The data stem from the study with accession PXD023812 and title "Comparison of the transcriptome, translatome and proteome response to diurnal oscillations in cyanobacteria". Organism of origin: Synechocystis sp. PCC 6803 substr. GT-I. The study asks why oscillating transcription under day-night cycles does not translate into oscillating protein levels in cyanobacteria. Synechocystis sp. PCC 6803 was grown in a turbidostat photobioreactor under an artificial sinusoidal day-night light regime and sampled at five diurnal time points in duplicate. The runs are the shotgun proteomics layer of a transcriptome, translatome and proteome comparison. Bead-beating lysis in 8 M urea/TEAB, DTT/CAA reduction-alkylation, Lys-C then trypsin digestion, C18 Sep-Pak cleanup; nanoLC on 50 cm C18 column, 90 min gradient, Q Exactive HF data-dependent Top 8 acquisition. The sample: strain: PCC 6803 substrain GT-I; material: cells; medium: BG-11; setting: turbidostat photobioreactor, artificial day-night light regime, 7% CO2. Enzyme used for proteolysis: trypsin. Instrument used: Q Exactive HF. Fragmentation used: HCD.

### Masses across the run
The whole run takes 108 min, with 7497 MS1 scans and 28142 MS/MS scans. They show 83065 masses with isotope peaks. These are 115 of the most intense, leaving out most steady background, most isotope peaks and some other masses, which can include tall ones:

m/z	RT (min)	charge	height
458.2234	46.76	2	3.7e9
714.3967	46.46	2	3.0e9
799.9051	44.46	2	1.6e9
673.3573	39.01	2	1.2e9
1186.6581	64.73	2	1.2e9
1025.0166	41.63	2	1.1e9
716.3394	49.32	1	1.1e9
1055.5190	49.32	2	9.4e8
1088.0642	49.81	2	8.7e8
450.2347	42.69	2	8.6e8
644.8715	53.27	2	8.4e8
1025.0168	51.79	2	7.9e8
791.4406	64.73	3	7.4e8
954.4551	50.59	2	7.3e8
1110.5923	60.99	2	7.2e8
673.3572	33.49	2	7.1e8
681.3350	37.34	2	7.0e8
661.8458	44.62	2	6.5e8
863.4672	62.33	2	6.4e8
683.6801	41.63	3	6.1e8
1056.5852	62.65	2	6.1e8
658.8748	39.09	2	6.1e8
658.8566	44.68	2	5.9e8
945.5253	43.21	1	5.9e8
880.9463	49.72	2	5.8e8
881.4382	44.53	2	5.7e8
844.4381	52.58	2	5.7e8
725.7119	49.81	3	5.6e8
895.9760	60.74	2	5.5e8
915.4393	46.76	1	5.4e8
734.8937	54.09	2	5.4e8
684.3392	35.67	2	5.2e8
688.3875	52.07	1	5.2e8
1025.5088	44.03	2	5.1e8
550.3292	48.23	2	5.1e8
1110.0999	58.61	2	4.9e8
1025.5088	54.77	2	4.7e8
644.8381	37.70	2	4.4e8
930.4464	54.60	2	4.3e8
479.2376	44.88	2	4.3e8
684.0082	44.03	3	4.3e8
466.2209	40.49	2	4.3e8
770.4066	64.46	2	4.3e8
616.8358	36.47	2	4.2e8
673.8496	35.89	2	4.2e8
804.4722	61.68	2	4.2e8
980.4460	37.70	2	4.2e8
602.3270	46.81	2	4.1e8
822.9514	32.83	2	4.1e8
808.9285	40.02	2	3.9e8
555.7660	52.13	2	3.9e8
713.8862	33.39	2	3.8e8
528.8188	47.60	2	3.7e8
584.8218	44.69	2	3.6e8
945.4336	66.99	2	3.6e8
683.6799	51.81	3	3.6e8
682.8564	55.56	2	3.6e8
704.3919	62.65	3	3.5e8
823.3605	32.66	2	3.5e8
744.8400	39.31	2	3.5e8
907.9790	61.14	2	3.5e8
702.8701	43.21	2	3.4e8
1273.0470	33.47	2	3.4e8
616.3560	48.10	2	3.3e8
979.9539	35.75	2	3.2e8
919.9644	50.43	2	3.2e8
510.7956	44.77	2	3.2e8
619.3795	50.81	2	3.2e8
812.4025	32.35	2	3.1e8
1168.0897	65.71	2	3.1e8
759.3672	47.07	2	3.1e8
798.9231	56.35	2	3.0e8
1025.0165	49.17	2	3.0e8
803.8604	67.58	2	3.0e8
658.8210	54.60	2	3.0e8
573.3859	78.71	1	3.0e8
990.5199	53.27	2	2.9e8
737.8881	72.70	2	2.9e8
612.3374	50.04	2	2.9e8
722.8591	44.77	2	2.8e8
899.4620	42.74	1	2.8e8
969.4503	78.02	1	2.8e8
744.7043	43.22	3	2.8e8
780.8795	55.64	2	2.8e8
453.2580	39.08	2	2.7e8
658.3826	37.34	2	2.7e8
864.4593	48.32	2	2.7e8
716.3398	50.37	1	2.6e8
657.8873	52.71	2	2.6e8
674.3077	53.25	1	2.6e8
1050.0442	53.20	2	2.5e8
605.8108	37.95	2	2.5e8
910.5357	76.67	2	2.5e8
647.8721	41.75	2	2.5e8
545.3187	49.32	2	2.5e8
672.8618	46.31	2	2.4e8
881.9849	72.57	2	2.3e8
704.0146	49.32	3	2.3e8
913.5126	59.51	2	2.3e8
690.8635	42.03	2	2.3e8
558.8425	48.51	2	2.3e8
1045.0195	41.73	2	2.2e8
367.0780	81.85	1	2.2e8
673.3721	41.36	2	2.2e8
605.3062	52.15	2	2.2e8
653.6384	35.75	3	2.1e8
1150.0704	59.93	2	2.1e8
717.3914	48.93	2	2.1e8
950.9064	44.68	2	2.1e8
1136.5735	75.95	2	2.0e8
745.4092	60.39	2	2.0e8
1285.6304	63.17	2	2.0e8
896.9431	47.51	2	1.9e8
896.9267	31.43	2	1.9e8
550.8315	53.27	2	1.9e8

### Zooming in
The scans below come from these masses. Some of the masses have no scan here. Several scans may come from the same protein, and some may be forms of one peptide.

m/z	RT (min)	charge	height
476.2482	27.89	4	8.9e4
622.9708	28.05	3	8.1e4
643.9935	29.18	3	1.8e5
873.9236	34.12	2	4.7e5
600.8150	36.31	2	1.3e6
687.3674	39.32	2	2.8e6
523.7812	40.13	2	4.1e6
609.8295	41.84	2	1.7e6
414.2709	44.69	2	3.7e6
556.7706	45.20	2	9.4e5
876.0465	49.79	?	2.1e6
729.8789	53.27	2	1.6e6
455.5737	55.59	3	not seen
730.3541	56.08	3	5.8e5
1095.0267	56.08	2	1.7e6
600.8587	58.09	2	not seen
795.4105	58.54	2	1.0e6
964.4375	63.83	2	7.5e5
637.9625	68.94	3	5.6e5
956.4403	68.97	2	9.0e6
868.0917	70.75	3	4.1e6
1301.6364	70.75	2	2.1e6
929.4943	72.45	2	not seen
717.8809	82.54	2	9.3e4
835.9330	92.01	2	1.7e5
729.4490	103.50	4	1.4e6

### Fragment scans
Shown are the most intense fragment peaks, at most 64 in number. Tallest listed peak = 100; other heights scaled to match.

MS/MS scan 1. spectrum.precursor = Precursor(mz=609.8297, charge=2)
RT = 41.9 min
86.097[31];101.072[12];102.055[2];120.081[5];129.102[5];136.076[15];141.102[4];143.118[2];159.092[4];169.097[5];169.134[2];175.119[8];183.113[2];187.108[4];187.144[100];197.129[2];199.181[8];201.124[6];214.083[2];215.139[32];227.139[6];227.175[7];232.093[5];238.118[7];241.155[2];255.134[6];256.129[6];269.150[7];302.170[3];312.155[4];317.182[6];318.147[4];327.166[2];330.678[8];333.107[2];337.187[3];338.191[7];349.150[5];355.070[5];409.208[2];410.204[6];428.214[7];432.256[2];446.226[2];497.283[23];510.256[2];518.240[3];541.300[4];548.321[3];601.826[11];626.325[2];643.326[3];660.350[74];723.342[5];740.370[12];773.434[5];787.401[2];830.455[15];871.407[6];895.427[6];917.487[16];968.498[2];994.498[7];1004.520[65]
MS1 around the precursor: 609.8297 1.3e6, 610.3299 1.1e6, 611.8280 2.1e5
Top hit: TLSSGLPMGSLR - 99%
Source protein: Sll1675 protein (sll1675, P72786)
Identified fragments:
86.097 → immonium L/I
175.119 → y1
183.113 → internal LS-H2O
187.144 → a2
197.129 → b2-H2O
201.124 → internal LS
214.083 → internal SSG-H2O
215.139 → b2
232.093 → internal SSG
302.170 → b3
330.678 → y6^2
428.214 → b5-H2O
432.256 → y4
446.226 → b5
541.300 → b6-H2O
643.326 → y6-NH3
660.350 → y6
773.434 → y7
787.401 → b8
830.455 → y8
917.487 → y9
1004.520 → y10

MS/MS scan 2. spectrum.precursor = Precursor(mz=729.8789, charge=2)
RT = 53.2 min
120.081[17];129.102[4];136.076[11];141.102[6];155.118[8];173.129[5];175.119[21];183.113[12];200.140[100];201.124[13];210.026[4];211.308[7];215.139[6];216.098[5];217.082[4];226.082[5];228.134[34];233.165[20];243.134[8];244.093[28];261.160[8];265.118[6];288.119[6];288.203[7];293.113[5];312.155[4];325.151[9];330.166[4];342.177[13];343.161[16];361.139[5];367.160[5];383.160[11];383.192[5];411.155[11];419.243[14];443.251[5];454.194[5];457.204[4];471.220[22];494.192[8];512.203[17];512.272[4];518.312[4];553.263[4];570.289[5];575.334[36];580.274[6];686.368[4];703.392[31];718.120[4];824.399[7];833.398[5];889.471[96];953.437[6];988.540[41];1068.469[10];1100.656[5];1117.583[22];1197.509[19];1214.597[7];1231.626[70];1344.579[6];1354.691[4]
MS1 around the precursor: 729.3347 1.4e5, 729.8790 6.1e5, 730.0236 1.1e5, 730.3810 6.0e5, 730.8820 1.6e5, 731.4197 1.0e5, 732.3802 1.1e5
Top hit: NINEVWQGVMLR - 99%
Source protein: Uncharacterized ribonuclease sll1290 (sll1290, P73177)
Identified fragments:
175.119 → y1
200.140 → a2
216.098 → internal NE-CO
226.082 → internal NE-H2O
228.134 → b2
244.093 → internal NE
288.203 → y2
325.151 → b3-NH3
342.177 → b3
343.161 → internal NEV
419.243 → y3
454.194 → b4-NH3
471.220 → b4
518.312 → y4
553.263 → b5-NH3
570.289 → b5
575.334 → y5
686.368 → y6-NH3
703.392 → y6
889.471 → y7
988.540 → y8
1117.583 → y9
1214.597 → y10-NH3
1231.626 → y10

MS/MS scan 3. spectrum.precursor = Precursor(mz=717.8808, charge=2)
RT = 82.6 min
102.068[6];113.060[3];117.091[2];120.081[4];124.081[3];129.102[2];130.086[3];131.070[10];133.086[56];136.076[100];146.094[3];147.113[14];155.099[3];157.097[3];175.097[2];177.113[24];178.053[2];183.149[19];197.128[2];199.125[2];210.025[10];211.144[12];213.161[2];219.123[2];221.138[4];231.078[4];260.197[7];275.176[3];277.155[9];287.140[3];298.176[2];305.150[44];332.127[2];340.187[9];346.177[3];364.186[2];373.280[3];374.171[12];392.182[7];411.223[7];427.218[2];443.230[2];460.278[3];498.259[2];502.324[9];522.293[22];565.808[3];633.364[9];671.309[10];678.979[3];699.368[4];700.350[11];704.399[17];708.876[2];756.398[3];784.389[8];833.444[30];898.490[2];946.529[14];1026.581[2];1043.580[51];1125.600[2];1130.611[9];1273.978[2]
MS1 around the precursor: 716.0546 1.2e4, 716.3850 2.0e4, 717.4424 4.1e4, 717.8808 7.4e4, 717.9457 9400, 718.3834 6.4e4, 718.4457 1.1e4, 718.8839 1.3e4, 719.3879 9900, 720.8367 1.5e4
Top hit: [+27.9949]-LYSPLEAMELLK - 80%
Source protein: Large ribosomal subunit protein uL1 (rplA, P36236), if the peptide is right
Identified fragments:
129.102 → y1-H2O
130.086 → y1-NH3
136.076 → immonium Y
147.113 → y1
183.149 → internal PL-CO
211.144 → internal PL
260.197 → y2
277.155 → a2
287.140 → b2-H2O
298.176 → internal SPL
305.150 → b2
332.127 → internal EAM
340.187 → internal PLE
364.186 → a3
373.280 → y3
374.171 → b3-H2O
392.182 → b3
411.223 → internal PLEA
427.218 → internal SPLE
502.324 → y4
522.293 → y9^2
565.808 → y10^2
633.364 → y5
671.309 → internal PLEAME
704.399 → y6
708.876 → precursor-H2O^2
784.389 → b7-H2O
833.444 → y7
946.529 → y8
1043.580 → y9
1130.611 → y10

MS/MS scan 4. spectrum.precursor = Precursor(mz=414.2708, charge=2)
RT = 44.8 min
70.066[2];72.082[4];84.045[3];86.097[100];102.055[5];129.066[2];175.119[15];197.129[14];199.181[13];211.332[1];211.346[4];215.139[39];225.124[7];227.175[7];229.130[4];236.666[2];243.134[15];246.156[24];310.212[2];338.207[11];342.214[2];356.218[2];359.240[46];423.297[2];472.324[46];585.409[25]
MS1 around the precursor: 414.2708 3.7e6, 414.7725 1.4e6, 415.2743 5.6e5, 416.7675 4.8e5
Top hit: ELLLIAR - 99%
Source protein: Long-chain acyl-[acyl-carrier-protein] reductase (sll0209, Q55687)
Identified fragments:
84.045 → immonium E-H2O
86.097 → immonium L/I
102.055 → a1
175.119 → y1
199.181 → internal LL-CO
215.139 → a2
225.124 → b2-H2O
227.175 → internal LL
229.130 → y2-NH3
236.666 → y4^2
243.134 → b2
246.156 → y2
338.207 → b3-H2O
342.214 → y3-NH3
356.218 → b3
359.240 → y3
472.324 → y4
585.409 → y5

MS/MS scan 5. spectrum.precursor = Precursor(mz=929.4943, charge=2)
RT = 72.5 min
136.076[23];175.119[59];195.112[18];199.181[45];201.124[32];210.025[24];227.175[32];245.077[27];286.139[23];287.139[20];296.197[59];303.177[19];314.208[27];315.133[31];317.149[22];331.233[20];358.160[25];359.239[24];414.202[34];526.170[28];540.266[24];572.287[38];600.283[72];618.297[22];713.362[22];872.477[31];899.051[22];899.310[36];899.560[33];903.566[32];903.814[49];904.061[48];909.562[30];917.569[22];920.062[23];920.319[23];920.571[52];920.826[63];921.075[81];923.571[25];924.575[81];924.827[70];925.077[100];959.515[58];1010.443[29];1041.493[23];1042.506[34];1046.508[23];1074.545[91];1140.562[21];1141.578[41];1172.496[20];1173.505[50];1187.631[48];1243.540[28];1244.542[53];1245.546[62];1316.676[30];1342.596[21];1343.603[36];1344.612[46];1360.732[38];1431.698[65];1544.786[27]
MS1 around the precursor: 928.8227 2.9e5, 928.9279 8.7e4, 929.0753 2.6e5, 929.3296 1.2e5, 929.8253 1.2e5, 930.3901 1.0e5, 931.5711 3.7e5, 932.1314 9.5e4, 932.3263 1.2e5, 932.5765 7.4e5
Top hit: LSILDEIDSGLDIDALR - 99%
Source protein: Probable ATP-dependent transporter slr0075 (slr0075, Q55791)
Identified fragments:
175.119 → y1
201.124 → b2
286.139 → internal GLD
296.197 → b3-H2O
314.208 → b3
358.160 → internal LDE
359.239 → y3
872.477 → y8
959.515 → y9
1074.545 → y10
1187.631 → y11
1316.676 → y12
1431.698 → y13
1544.786 → y14

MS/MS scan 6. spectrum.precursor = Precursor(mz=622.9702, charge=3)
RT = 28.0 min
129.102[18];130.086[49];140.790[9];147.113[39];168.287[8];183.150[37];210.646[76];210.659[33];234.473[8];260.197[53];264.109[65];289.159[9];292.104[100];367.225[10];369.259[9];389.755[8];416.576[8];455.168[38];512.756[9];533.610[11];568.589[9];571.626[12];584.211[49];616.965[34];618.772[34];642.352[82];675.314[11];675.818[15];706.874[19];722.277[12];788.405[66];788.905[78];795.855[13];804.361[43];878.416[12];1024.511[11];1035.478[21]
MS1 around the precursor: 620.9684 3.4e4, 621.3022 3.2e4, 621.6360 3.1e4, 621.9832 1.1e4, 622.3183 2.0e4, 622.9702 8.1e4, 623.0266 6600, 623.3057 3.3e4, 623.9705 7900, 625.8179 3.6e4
Top hit: GN[-17.0265]HYEPRPSSQIEEIK - 40%
Source protein: Uncharacterized ribonuclease sll1290 (sll1290, P73177), if the peptide is right
Identified fragments:
129.102 → y1-H2O
130.086 → y1-NH3
147.113 → y1
260.197 → y2
264.109 → a3
292.104 → b3
455.168 → b4
571.626 → y14^3
584.211 → b5
616.965 → precursor-H2O^3
618.772 → b11^2
642.352 → y11^2
675.314 → b12^2
675.818 → b12^2 isotope
706.874 → y12^2
788.405 → y13^2
788.905 → y13^2 isotope
804.361 → b14^2

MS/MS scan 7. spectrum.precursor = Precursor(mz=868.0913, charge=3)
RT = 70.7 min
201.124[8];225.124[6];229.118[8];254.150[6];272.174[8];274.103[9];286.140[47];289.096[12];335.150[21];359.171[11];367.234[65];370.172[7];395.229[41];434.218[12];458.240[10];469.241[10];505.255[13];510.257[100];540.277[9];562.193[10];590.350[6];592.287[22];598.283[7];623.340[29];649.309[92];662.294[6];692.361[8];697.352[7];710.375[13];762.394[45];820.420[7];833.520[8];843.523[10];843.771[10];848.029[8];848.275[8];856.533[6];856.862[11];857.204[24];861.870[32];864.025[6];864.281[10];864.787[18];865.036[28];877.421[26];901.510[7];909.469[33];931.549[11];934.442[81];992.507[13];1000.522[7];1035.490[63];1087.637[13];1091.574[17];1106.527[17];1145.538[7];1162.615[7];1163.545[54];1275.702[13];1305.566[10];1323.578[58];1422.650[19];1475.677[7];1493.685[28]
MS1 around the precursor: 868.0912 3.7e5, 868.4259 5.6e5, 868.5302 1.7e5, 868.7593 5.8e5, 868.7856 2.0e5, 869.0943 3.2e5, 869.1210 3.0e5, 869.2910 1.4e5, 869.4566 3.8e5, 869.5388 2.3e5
Top hit: [-17.0265]-QLGIDLSQATVAVC[+57.0215]GATGDIGSAVC[+57.0215]R - 99%
Source protein: Long-chain acyl-[acyl-carrier-protein] reductase (sll0209, Q55687)
Identified fragments:
201.124 → internal LS
225.124 → b2
229.118 → internal ID
254.150 → a3
274.103 → internal TGD
286.140 → internal GID
289.096 → internal C[+57.0215]GA
335.150 → y2
367.234 → a4
395.229 → b4
434.218 → y3
505.255 → y4
510.257 → b5
592.287 → y5
623.340 → b6
649.309 → y6
662.294 → y13^2
692.361 → b7-H2O
710.375 → b7
762.394 → y7
820.420 → b8-H2O
877.421 → y8
909.469 → b9
934.442 → y9
992.507 → b10-H2O
1035.490 → y10
1091.574 → b11-H2O
1106.527 → y11
1145.538 → y12-H2O
1162.615 → b12-H2O
1163.545 → y12
1305.566 → y13-H2O
1323.578 → y13
1422.650 → y14
1475.677 → y15-H2O
1493.685 → y15

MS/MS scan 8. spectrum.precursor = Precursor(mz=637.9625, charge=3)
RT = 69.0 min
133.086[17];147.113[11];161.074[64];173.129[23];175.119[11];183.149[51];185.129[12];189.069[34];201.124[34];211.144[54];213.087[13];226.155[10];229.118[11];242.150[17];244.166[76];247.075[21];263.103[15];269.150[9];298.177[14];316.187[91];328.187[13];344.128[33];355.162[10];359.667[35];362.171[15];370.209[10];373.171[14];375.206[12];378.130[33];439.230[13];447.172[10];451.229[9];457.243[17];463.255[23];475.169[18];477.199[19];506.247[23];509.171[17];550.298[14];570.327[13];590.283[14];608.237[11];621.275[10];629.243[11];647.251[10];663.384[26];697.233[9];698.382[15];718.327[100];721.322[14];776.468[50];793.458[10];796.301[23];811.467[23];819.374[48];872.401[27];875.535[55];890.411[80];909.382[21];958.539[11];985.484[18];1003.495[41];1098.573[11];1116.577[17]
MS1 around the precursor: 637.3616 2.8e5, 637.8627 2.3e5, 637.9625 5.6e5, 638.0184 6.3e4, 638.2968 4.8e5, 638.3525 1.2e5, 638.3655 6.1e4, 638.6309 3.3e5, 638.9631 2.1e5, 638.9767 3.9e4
Top hit: GMMDFDVLIATPDMMPK - 99%
Source protein: Large ribosomal subunit protein uL1 (rplA, P36236)
Identified fragments:
147.113 → y1
161.074 → a2
185.129 → internal IA
189.069 → b2
213.087 → internal PD
226.155 → y2-H2O
244.166 → y2
247.075 → internal MD
263.103 → internal DF
328.187 → internal DVL
344.128 → internal PDM
359.667 → y6^2
362.171 → internal FDV
375.206 → y3
378.130 → internal DFD
475.169 → internal PDMM
477.199 → internal DFDV
506.247 → y4
509.171 → internal MDFD
621.275 → y5
697.233 → b6
718.327 → y6
796.301 → b7
819.374 → y7
872.401 → y8-H2O
890.411 → y8
909.382 → b8
985.484 → y9-H2O
1003.495 → y9
1098.573 → y10-H2O
1116.577 → y10

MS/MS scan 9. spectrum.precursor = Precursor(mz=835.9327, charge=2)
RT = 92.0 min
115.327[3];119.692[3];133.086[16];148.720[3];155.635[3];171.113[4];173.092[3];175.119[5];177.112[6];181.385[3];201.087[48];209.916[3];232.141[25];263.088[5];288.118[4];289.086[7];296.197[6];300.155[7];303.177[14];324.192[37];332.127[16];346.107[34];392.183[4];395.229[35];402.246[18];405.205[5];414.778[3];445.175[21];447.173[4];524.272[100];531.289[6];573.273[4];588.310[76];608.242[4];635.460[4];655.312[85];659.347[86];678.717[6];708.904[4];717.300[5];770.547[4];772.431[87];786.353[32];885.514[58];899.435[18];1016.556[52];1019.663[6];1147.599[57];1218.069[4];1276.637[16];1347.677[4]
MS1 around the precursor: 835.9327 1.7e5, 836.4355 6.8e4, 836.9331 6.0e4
Top hit: [-17.0265]-QLVAEMMILAGEVAGR - 99%
Source protein: Uncharacterized ribonuclease sll1290 (sll1290, P73177)
Identified fragments:
171.113 → internal VA
173.092 → internal AE-CO
175.119 → y1
201.087 → internal AE
232.141 → y2
263.088 → internal MM
296.197 → a3
300.155 → internal VAE
303.177 → y3
324.192 → b3
332.127 → internal AEM
395.229 → b4
402.246 → y4
524.272 → b5
531.289 → y5
588.310 → y6
655.312 → b6
659.347 → y7
772.431 → y8
786.353 → b7
885.514 → y9
899.435 → b8
1016.556 → y10
1147.599 → y11
1276.637 → y12
1347.677 → y13

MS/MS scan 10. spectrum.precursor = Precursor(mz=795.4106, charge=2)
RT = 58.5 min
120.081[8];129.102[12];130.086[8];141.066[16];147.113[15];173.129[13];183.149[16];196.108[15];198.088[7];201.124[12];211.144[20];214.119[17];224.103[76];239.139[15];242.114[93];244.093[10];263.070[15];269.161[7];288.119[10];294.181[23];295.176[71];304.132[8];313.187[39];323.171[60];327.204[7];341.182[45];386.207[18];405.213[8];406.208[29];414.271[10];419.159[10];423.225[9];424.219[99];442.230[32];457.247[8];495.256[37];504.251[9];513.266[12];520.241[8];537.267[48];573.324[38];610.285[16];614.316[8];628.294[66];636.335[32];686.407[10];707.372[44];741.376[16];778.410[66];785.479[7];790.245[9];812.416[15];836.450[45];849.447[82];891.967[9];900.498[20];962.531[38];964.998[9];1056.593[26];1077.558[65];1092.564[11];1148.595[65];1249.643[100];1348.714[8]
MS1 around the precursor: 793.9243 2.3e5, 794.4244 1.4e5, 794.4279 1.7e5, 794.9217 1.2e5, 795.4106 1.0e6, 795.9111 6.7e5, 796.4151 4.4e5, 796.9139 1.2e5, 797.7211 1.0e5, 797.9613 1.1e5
Top hit: [+26.0157]-GGTVTADLAAAVNEFK - 90%
Source protein: Large ribosomal subunit protein uL1 (rplA, P36236)
Identified fragments:
120.081 → immonium F
129.102 → y1-H2O
130.086 → y1-NH3
141.066 → b2
147.113 → y1
173.129 → internal TV-CO
201.124 → internal TV
214.119 → a3
224.103 → b3-H2O
242.114 → b3
244.093 → internal NE
288.119 → internal TAD
294.181 → y2
313.187 → a4
323.171 → b4-H2O
327.204 → internal LAAA
341.182 → b4
405.213 → y3-H2O
423.225 → y3
424.219 → b5-H2O
442.230 → b5
495.256 → b6-H2O
513.266 → b6
520.241 → y4-NH3
537.267 → y4
610.285 → b7-H2O
628.294 → b7
636.335 → y5
707.372 → y6
741.376 → b8
778.410 → y7
812.416 → b9
849.447 → y8
962.531 → y9
1077.558 → y10
1148.595 → y11
1249.643 → y12
1348.714 → y13

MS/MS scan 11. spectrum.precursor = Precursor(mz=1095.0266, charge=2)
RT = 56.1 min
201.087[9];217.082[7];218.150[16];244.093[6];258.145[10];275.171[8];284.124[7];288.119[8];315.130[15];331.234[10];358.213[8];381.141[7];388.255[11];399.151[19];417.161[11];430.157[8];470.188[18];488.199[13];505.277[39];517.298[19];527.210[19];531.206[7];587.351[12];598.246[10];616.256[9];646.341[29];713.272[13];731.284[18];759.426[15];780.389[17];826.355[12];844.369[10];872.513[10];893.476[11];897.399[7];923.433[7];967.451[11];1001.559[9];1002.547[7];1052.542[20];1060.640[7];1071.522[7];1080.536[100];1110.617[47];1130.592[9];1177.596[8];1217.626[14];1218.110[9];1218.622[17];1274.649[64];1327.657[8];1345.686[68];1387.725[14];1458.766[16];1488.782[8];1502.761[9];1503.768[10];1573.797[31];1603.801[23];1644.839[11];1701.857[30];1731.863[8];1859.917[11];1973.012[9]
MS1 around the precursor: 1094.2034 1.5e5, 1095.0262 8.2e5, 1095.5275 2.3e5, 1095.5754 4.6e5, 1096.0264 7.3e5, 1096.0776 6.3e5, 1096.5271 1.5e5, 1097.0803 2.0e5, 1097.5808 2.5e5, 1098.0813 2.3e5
Top hit: EATDAGADIAGSEELIEEIQK - 99%
Source protein: Large ribosomal subunit protein uL1 (rplA, P36236)
Identified fragments:
201.087 → b2
217.082 → internal TD
244.093 → internal DAG
258.145 → y2-NH3
275.171 → y2
284.124 → b3-H2O
288.119 → internal ATD
315.130 → internal DAGA
388.255 → y3
399.151 → b4-H2O
417.161 → b4
470.188 → b5-H2O
488.199 → b5
517.298 → y4
527.210 → b6-H2O
598.246 → b7-H2O
616.256 → b7
646.341 → y5
713.272 → b8-H2O
731.284 → b8
759.426 → y6
826.355 → b9-H2O
844.369 → b9
872.513 → y7
897.399 → b10-H2O
1001.559 → y8
1130.592 → y9
1217.626 → y10
1218.622 → y10 isotope
1274.649 → y11
1345.686 → y12
1458.766 → y13
1573.797 → y14
1644.839 → y15
1701.857 → y16

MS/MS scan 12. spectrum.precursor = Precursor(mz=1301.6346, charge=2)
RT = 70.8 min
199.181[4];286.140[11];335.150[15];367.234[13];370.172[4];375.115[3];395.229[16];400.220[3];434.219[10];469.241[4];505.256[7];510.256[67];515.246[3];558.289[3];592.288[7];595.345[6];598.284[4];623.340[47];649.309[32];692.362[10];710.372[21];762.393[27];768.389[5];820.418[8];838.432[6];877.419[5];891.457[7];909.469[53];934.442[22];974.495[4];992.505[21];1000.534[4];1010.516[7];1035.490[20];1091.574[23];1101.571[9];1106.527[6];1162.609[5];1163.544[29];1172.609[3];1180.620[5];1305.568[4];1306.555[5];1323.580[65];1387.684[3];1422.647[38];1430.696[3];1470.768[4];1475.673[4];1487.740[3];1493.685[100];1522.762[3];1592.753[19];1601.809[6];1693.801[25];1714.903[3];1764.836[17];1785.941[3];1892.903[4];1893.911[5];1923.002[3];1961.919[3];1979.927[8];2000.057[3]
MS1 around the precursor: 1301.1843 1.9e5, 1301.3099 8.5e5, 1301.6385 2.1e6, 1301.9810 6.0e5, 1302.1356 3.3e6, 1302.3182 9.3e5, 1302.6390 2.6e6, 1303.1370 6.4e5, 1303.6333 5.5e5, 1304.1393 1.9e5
The same neutral mass as scan 7, in a different charge state and at about the same time. Shared peaks include that scan's y8, y9, y10, y11, y12, y13, y14 and y15.
Top hit: [-17.0265]-QLGIDLSQATVAVC[+57.0215]GATGDIGSAVC[+57.0215]R - 99%
Source protein: Long-chain acyl-[acyl-carrier-protein] reductase (sll0209, Q55687)
Identified fragments:
286.140 → internal GID
335.150 → y2
367.234 → a4
395.229 → b4
400.220 → internal LSQA
434.219 → y3
505.256 → y4
510.256 → b5
592.288 → y5
595.345 → a6
623.340 → b6
649.309 → y6
692.362 → b7-H2O
710.372 → b7
762.393 → y7
820.418 → b8-H2O
838.432 → b8
877.419 → y8
891.457 → b9-H2O
909.469 → b9
934.442 → y9
992.505 → b10-H2O
1010.516 → b10
1035.490 → y10
1091.574 → b11-H2O
1106.527 → y11
1162.609 → b12-H2O
1163.544 → y12
1180.620 → b12
1305.568 → y13-H2O
1306.555 → y13-NH3
1323.580 → y13
1422.647 → y14
1475.673 → y15-H2O
1493.685 → y15
1592.753 → y16
1693.801 → y17
1764.836 → y18
1892.903 → y19
1893.911 → y19 isotope
1961.919 → y20-H2O
1979.927 → y20

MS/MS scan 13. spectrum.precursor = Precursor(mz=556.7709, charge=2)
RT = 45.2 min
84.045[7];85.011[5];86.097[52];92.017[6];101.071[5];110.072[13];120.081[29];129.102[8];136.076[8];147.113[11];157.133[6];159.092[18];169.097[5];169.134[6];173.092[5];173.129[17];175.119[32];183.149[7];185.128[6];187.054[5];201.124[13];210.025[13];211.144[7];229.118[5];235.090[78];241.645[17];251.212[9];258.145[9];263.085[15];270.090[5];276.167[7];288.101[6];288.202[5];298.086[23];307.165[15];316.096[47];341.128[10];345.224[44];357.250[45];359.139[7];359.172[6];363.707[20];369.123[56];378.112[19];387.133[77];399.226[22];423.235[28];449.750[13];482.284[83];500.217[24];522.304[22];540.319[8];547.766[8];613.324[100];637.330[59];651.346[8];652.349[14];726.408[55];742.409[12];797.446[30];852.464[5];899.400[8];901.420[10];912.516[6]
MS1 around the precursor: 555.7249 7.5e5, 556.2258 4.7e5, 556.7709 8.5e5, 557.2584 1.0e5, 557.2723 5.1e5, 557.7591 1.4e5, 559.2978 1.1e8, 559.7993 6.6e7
Top hit: C[+39.9949]ATALMHGLR - 75%
Source protein: Sll0639 protein (sll0639, P72962), if the peptide is right
Identified fragments:
86.097 → immonium L/I
110.072 → immonium H
157.133 → internal AL-CO
173.092 → internal AT
175.119 → y1
185.128 → internal AL
187.054 → a2
288.101 → a3
288.202 → y2
298.086 → b3-H2O
307.165 → y5^2
316.096 → b3
345.224 → y3
359.139 → a4
363.707 → y6^2
369.123 → b4-H2O
387.133 → b4
399.226 → y7^2
449.750 → y8^2
482.284 → y4
500.217 → b5
547.766 → precursor-H2O^2
613.324 → y5
726.408 → y6
797.446 → y7

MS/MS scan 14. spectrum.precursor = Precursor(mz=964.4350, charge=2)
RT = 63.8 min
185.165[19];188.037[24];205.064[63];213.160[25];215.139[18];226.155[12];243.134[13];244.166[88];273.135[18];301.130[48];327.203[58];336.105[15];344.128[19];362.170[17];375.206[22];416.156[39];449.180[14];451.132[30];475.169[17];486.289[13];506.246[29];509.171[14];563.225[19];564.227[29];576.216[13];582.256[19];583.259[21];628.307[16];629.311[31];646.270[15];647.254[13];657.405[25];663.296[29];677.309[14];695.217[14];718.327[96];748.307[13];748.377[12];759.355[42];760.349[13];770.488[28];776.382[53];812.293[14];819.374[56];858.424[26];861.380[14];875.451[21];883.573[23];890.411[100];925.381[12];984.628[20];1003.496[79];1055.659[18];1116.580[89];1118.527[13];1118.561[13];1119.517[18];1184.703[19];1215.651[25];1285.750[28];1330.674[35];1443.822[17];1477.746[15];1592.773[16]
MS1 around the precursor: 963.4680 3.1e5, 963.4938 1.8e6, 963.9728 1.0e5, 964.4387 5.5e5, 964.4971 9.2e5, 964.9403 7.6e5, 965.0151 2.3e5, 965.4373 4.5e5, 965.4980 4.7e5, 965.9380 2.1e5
Against scan 8, the neutral mass is about 15.99 Da heavier. Recurring here: scan 8's y2, y3, y4, y6, y7, y8, y9 and y10. Shifted by that mass: scan 8's b2 to 205.064, b7 to 812.293, b8 to 925.381.
Top hit: GM[+15.9949]MDFDVLIATPDMMPK - 98%
Source protein: Large ribosomal subunit protein uL1 (rplA, P36236)
Identified fragments:
185.165 → internal VL-CO
205.064 → b2
213.160 → internal VL
226.155 → y2-H2O
244.166 → y2
336.105 → b3
344.128 → internal PDM
362.170 → internal FDV
375.206 → y3
451.132 → b4
475.169 → internal PDMM
506.246 → y4
509.171 → internal MDFD
695.217 → b6-H2O
718.327 → y6
812.293 → b7
819.374 → y7
861.380 → b8-CH4SO
890.411 → y8
925.381 → b8
1003.496 → y9
1116.580 → y10
1215.651 → y11
1330.674 → y12
1477.746 → y13
1592.773 → y14

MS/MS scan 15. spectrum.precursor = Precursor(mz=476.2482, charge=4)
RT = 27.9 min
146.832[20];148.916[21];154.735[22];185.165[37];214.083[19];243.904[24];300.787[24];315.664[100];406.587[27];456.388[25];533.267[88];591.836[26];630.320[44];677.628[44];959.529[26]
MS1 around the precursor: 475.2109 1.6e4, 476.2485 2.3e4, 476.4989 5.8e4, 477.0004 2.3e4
Top hit: IVLAHAPGAEPSEPSSPSR - 60%
Source protein: NarL subfamily (sll0921, P74298), if the peptide is right
Identified fragments:
185.165 → a2
315.664 → y6^2
533.267 → y5
630.320 → y6
959.529 → b10

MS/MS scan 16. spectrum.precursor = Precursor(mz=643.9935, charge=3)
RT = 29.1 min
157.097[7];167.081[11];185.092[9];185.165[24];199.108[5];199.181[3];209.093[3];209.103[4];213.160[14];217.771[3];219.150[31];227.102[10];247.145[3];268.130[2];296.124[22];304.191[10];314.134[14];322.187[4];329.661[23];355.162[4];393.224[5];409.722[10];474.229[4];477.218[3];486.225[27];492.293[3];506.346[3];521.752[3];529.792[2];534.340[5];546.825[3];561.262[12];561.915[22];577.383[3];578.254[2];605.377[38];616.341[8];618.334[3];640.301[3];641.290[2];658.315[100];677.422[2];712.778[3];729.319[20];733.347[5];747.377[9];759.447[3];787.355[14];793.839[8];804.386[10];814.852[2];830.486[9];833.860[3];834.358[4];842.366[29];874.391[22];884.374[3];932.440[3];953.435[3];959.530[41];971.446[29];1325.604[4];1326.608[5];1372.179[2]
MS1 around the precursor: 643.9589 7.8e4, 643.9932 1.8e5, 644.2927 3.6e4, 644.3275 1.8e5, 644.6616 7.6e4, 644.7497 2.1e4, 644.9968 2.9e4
Top hit: IVLAHAPGAEPSEPSSPS[+27.9949]R - 45%; else IVLAHAPGAEPSEPSS[+27.9949]PSR - 45%
Source protein: NarL subfamily (sll0921, P74298)
Identified fragments for the first candidate:
157.097 → internal PS-CO
167.081 → internal PS-H2O
185.092 → internal PS
185.165 → a2
199.108 → internal EP-CO
209.093 → internal EP-H2O
209.103 → internal AH
213.160 → b2
227.102 → internal EP
296.124 → internal EPS-H2O
314.134 → internal EPS
322.187 → internal LAH
329.661 → y6^2
355.162 → internal PGAE
393.224 → internal LAHA
474.229 → y4
477.218 → y9-H2O^2
486.225 → y9^2
506.346 → a5
534.340 → b5
561.262 → y5
577.383 → a6
605.377 → b6
640.301 → y6-H2O
641.290 → y6-NH3
658.315 → y6
759.447 → b8
787.355 → y7
830.486 → b9
874.391 → y8
953.435 → y9-H2O
959.530 → b10
971.446 → y9
1325.604 → y13
1326.608 → y13 isotope

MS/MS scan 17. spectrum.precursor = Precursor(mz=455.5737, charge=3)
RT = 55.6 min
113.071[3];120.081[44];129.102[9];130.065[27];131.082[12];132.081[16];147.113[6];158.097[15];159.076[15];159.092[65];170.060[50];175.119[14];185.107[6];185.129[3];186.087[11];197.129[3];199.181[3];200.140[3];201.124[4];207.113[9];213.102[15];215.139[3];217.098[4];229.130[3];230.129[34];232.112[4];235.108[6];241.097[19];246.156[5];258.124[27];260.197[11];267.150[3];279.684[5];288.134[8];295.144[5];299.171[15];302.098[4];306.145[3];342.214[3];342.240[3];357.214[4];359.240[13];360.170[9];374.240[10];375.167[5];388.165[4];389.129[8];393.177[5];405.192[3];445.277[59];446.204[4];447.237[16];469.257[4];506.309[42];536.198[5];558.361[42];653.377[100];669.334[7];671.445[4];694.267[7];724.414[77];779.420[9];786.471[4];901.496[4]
Top hit: ASFSADDLLANLK - 99%
Source protein: Large ribosomal subunit protein uL1 (rplA, P36236)
Identified fragments:
120.081 → immonium F
129.102 → y1-H2O
131.082 → a2
147.113 → y1
159.076 → b2
260.197 → y2
279.684 → y5^2
288.134 → b3-H2O
299.171 → internal LAN
302.098 → internal ADD
306.145 → b3
357.214 → y3-NH3
374.240 → y3
375.167 → b4-H2O
389.129 → internal SADD
393.177 → b4
445.277 → y4
446.204 → b5-H2O
558.361 → y5
671.445 → y6
694.267 → b7
786.471 → y7
901.496 → y8

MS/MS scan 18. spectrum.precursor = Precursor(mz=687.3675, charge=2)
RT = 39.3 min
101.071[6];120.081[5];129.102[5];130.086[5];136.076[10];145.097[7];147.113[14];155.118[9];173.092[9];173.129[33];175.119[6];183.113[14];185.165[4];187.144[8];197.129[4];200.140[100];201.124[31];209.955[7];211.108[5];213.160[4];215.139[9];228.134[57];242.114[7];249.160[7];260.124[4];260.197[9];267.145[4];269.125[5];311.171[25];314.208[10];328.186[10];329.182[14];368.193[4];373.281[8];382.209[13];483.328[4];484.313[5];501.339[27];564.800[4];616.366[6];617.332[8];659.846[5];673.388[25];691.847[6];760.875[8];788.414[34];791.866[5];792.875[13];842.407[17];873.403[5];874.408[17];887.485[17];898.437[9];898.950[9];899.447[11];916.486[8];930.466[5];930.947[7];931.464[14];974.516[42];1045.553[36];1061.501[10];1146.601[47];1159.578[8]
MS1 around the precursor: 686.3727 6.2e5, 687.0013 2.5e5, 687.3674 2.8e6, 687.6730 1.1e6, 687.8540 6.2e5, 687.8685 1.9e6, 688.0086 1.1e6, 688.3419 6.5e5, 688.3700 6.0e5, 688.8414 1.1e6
Top hit: NLTASVDGN[+0.9840]QILK - 99%
Source protein: Probable ATP-dependent transporter slr0075 (slr0075, Q55791)
Identified fragments:
101.071 → immonium Q
129.102 → y1-H2O
130.086 → y1-NH3
145.097 → internal TA-CO
147.113 → y1
173.092 → internal TA
187.144 → internal LT-CO
197.129 → internal LT-H2O
200.140 → a2
211.108 → b2-NH3
215.139 → internal LT
228.134 → b2
242.114 → internal TAS-H2O
260.124 → internal TAS
260.197 → y2
311.171 → b3-H2O
329.182 → b3
373.281 → y3
382.209 → b4-H2O
483.328 → y4-H2O
484.313 → y4-NH3
501.339 → y4
564.800 → y11-H2O^2
616.366 → y5
673.388 → y6
788.414 → y7
873.403 → b9
887.485 → y8
974.516 → y9
1045.553 → y10
1146.601 → y11

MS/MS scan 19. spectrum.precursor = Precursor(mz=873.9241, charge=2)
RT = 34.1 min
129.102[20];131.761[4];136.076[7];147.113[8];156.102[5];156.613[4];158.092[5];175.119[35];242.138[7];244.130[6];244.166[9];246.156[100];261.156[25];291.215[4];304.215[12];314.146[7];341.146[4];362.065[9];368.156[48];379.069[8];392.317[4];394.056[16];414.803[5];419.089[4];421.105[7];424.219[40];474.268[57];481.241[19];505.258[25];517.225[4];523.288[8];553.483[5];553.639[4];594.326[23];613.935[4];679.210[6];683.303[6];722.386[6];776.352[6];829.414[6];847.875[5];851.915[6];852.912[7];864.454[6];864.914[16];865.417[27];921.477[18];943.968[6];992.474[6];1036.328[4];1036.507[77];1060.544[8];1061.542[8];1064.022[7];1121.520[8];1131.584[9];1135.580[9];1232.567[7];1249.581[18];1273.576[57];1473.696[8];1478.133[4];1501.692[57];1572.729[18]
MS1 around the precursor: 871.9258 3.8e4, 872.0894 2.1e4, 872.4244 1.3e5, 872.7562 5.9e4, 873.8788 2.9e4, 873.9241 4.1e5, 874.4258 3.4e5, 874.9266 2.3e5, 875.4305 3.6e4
Top hit: [-17.0265]-QQQIQEYRTDVEAR - 90%
Source protein: Sll0565 protein (sll0565, P74742)
Identified fragments:
136.076 → immonium Y
158.092 → y1-NH3
175.119 → y1
246.156 → y2
368.156 → b3
474.268 → y4
481.241 → b4
505.258 → y8^2
829.414 → y7-NH3
864.914 → precursor-H2O^2
865.417 → precursor-NH3^2
992.474 → y8-NH3
1121.520 → y9-NH3
1249.581 → y10-NH3
1273.576 → b10
1473.696 → a12
1501.692 → b12
1572.729 → b13

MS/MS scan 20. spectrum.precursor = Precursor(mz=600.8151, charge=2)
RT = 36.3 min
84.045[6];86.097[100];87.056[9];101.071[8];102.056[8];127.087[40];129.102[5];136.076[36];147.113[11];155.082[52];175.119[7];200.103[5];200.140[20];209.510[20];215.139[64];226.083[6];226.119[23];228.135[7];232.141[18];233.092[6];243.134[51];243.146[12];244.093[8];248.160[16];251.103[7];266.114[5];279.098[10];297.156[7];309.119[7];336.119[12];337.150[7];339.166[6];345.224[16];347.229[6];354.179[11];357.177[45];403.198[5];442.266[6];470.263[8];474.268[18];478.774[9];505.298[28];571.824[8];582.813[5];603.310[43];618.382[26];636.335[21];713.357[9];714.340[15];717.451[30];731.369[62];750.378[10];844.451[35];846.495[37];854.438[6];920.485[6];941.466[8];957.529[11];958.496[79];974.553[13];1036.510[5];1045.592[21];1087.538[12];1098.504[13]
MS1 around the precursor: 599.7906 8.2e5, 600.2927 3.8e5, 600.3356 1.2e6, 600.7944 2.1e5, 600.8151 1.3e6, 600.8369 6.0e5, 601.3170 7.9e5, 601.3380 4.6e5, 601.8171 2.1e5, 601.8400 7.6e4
Top hit: LENLQEELGR - 99%
Source protein: Long-chain acyl-[acyl-carrier-protein] reductase (sll0209, Q55687)
Identified fragments:
84.045 → immonium E-H2O
86.097 → immonium L/I
87.056 → immonium N
101.071 → immonium Q
102.056 → immonium E
175.119 → y1
200.140 → internal NL-CO
215.139 → a2
226.083 → internal EN-H2O
228.135 → internal NL
232.141 → y2
243.134 → b2
244.093 → internal EN
339.166 → b3-H2O
345.224 → y3
357.177 → b3
442.266 → a4
470.263 → b4
474.268 → y4
603.310 → y5
713.357 → y6-H2O
714.340 → y6-NH3
731.369 → y6
844.451 → y7
941.466 → y8-NH3
958.496 → y8
1087.538 → y9
Another precursor seems to contribute: YDGLNPTGSFK, charge 2, m/z 599.79; its peaks: y1 147.113, b2 279.098, b3 336.119, y6 636.335, y7 750.378, y9 920.485

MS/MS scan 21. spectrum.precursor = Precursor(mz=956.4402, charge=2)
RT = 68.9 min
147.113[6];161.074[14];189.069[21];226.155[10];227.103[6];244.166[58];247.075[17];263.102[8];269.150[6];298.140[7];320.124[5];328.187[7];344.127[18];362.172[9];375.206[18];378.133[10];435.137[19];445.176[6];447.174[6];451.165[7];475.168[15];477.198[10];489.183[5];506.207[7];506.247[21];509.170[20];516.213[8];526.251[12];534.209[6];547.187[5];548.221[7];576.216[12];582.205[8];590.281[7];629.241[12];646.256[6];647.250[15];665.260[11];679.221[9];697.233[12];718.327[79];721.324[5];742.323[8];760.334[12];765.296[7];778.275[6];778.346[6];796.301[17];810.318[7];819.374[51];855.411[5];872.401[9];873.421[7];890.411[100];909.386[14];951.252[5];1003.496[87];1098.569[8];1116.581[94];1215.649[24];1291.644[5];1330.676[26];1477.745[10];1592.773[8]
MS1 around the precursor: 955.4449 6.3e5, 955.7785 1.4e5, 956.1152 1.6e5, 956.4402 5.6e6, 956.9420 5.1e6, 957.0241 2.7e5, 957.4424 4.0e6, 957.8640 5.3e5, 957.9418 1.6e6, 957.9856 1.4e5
The same neutral mass as scan 8, at another charge and at about the same time. Shared peaks include scan 8's y2, y3, y4, y6, y7, y8, y9 and y10.
Top hit: GMMDFDVLIATPDMMPK - 99%
Source protein: Large ribosomal subunit protein uL1 (rplA, P36236)
Identified fragments:
147.113 → y1
161.074 → a2
189.069 → b2
226.155 → y2-H2O
244.166 → y2
247.075 → internal MD
263.102 → internal DF
328.187 → internal DVL
344.127 → internal PDM
362.172 → internal FDV
375.206 → y3
435.137 → b4
445.176 → internal TPDM
475.168 → internal PDMM
477.198 → internal DFDV
506.247 → y4
509.170 → internal MDFD
582.205 → b5
679.221 → b6-H2O
697.233 → b6
718.327 → y6
796.301 → b7
819.374 → y7
872.401 → y8-H2O
890.411 → y8
909.386 → b8
1003.496 → y9
1098.569 → y10-H2O
1116.581 → y10
1215.649 → y11
1330.676 → y12
1477.745 → y13
1592.773 → y14

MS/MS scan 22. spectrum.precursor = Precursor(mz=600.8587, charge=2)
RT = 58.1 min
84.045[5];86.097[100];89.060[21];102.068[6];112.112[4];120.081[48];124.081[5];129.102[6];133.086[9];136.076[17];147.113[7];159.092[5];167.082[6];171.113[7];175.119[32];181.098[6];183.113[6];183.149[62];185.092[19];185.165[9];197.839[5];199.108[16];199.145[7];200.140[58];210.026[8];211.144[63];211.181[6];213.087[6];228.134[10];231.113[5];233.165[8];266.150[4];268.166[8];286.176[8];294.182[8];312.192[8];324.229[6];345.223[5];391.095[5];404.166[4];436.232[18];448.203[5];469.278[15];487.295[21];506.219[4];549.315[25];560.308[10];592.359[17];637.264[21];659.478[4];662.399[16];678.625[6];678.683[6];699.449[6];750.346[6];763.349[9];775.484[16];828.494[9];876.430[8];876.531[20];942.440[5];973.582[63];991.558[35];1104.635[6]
Top hit: NLPTLILFNR - 99%
Source protein: Thioredoxin M (trx, P72643)
Identified fragments:
86.097 → immonium L/I
120.081 → immonium F
171.113 → internal PT-CO
175.119 → y1
181.098 → internal PT-H2O
183.149 → internal LP-CO
199.108 → internal PT
200.140 → a2
211.144 → internal LP
228.134 → b2
294.182 → internal LPT-H2O
312.192 → internal LPT
436.232 → y3
487.295 → y8^2
549.315 → y4
662.399 → y5
775.484 → y6
876.531 → y7
973.582 → y8

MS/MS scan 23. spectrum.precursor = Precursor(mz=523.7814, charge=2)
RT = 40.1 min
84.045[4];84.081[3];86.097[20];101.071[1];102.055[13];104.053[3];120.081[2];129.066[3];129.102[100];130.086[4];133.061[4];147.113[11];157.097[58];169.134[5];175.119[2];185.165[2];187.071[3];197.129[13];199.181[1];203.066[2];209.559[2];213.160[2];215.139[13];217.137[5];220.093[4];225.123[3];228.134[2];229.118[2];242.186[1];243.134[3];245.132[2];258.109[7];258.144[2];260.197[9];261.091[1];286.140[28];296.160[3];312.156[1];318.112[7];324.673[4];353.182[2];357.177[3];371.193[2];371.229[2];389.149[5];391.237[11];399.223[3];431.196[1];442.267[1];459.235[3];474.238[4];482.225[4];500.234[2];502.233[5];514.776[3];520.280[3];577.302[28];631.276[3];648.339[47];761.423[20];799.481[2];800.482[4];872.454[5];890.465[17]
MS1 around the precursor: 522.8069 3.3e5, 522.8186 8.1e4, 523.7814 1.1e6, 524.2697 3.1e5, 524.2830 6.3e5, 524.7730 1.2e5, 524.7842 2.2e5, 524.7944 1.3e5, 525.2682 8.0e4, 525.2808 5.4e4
Top hit: GVEIAGEMLK - 99%
Source protein: Long-chain acyl-[acyl-carrier-protein] reductase (sll0209, Q55687)
Identified fragments:
84.045 → immonium E-H2O
84.081 → immonium K-NH3
86.097 → immonium L/I
101.071 → internal AG-CO
102.055 → immonium E
104.053 → immonium M
129.066 → internal AG
129.102 → a2
130.086 → y1-NH3
147.113 → y1
157.097 → b2
187.071 → internal GE
215.139 → internal EI-CO
217.137 → internal ML-CO
225.123 → internal EI-H2O
229.118 → internal VE
242.186 → y2-H2O
243.134 → internal EI
245.132 → internal ML
258.109 → internal AGE
258.144 → a3
260.197 → y2
261.091 → internal EM
286.140 → b3
318.112 → internal GEM
324.673 → y6^2
371.193 → internal EIAG
371.229 → a4
389.149 → internal AGEM
391.237 → y3
399.223 → b4
431.196 → internal GEML
514.776 → precursor-H2O^2
520.280 → y4
577.302 → y5
648.339 → y6
761.423 → y7
872.454 → y8-H2O
890.465 → y8

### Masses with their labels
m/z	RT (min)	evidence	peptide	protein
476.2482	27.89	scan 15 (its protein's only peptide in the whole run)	IVLAHAPGAEPSEPSSPSR (uncertain)	NarL subfamily (P74298), if the peptide is right (rests on one peptide)
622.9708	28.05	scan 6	GN[-17.0265]HYEPRPSSQIEEIK (only a guess)	sll1290, if the peptide is right
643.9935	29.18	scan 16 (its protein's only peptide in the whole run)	IVLAHAPGAEPSEPSSPS[+27.9949]R (site uncertain)	NarL subfamily (P74298) (rests on one peptide)
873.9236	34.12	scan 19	[-17.0265]-QQQIQEYRTDVEAR	Sll0565 protein (P74742)
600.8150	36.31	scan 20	LENLQEELGR	sll0209
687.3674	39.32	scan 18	NLTASVDGN[+0.9840]QILK	slr0075
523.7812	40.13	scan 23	GVEIAGEMLK	sll0209
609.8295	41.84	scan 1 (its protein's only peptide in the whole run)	TLSSGLPMGSLR	Sll1675 protein (P72786) (rests on one peptide)
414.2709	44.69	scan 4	ELLLIAR	sll0209
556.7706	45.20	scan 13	C[+39.9949]ATALMHGLR (uncertain)	Sll0639 protein (P72962), if the peptide is right
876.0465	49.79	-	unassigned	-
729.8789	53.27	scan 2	NINEVWQGVMLR	sll1290
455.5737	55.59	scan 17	ASFSADDLLANLK	rplA
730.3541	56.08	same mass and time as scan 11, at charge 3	EATDAGADIAGSEELIEEIQK	rplA
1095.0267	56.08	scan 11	EATDAGADIAGSEELIEEIQK	rplA
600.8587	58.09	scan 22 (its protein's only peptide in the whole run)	NLPTLILFNR	trx (rests on one peptide)
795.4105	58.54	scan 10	[+26.0157]-GGTVTADLAAAVNEFK	rplA
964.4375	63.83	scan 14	GM[+15.9949]MDFDVLIATPDMMPK	rplA
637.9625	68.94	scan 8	GMMDFDVLIATPDMMPK	rplA
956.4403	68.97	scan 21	GMMDFDVLIATPDMMPK	rplA
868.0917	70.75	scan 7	[-17.0265]-QLGIDLSQATVAVC[+57.0215]GATGDIGSAVC[+57.0215]R	sll0209
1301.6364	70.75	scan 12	[-17.0265]-QLGIDLSQATVAVC[+57.0215]GATGDIGSAVC[+57.0215]R	sll0209
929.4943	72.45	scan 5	LSILDEIDSGLDIDALR	slr0075
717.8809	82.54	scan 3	[+27.9949]-LYSPLEAMELLK (uncertain)	rplA, if the peptide is right
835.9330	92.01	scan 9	[-17.0265]-QLVAEMMILAGEVAGR	sll1290
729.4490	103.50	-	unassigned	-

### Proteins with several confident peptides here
- Scans 2 and 9: 2 peptides of Uncharacterized ribonuclease sll1290 (sll1290, P73177). These scans cover residues 452-467 and 597-608 of its 666 residues. Scan 6 may belong here too.
- Scans 4, 7, 12, 20 and 23: 4 peptides of Long-chain acyl-[acyl-carrier-protein] reductase (sll0209, Q55687). These scans cover residues 148-173, 183-189, 194-203 and 228-237 of its 340 residues.
- Scans 5 and 18: 2 peptides of Probable ATP-dependent transporter slr0075 (slr0075, Q55791). These scans cover residues 10-22 and 170-186 of its 256 residues.
- Scans 8, 10, 11, 14, 17 and 21: 4 peptides of Large ribosomal subunit protein uL1 (rplA, P36236). These scans cover residues 87-124, 143-158 and 179-191 of its 238 residues. Scan 3 may belong here too.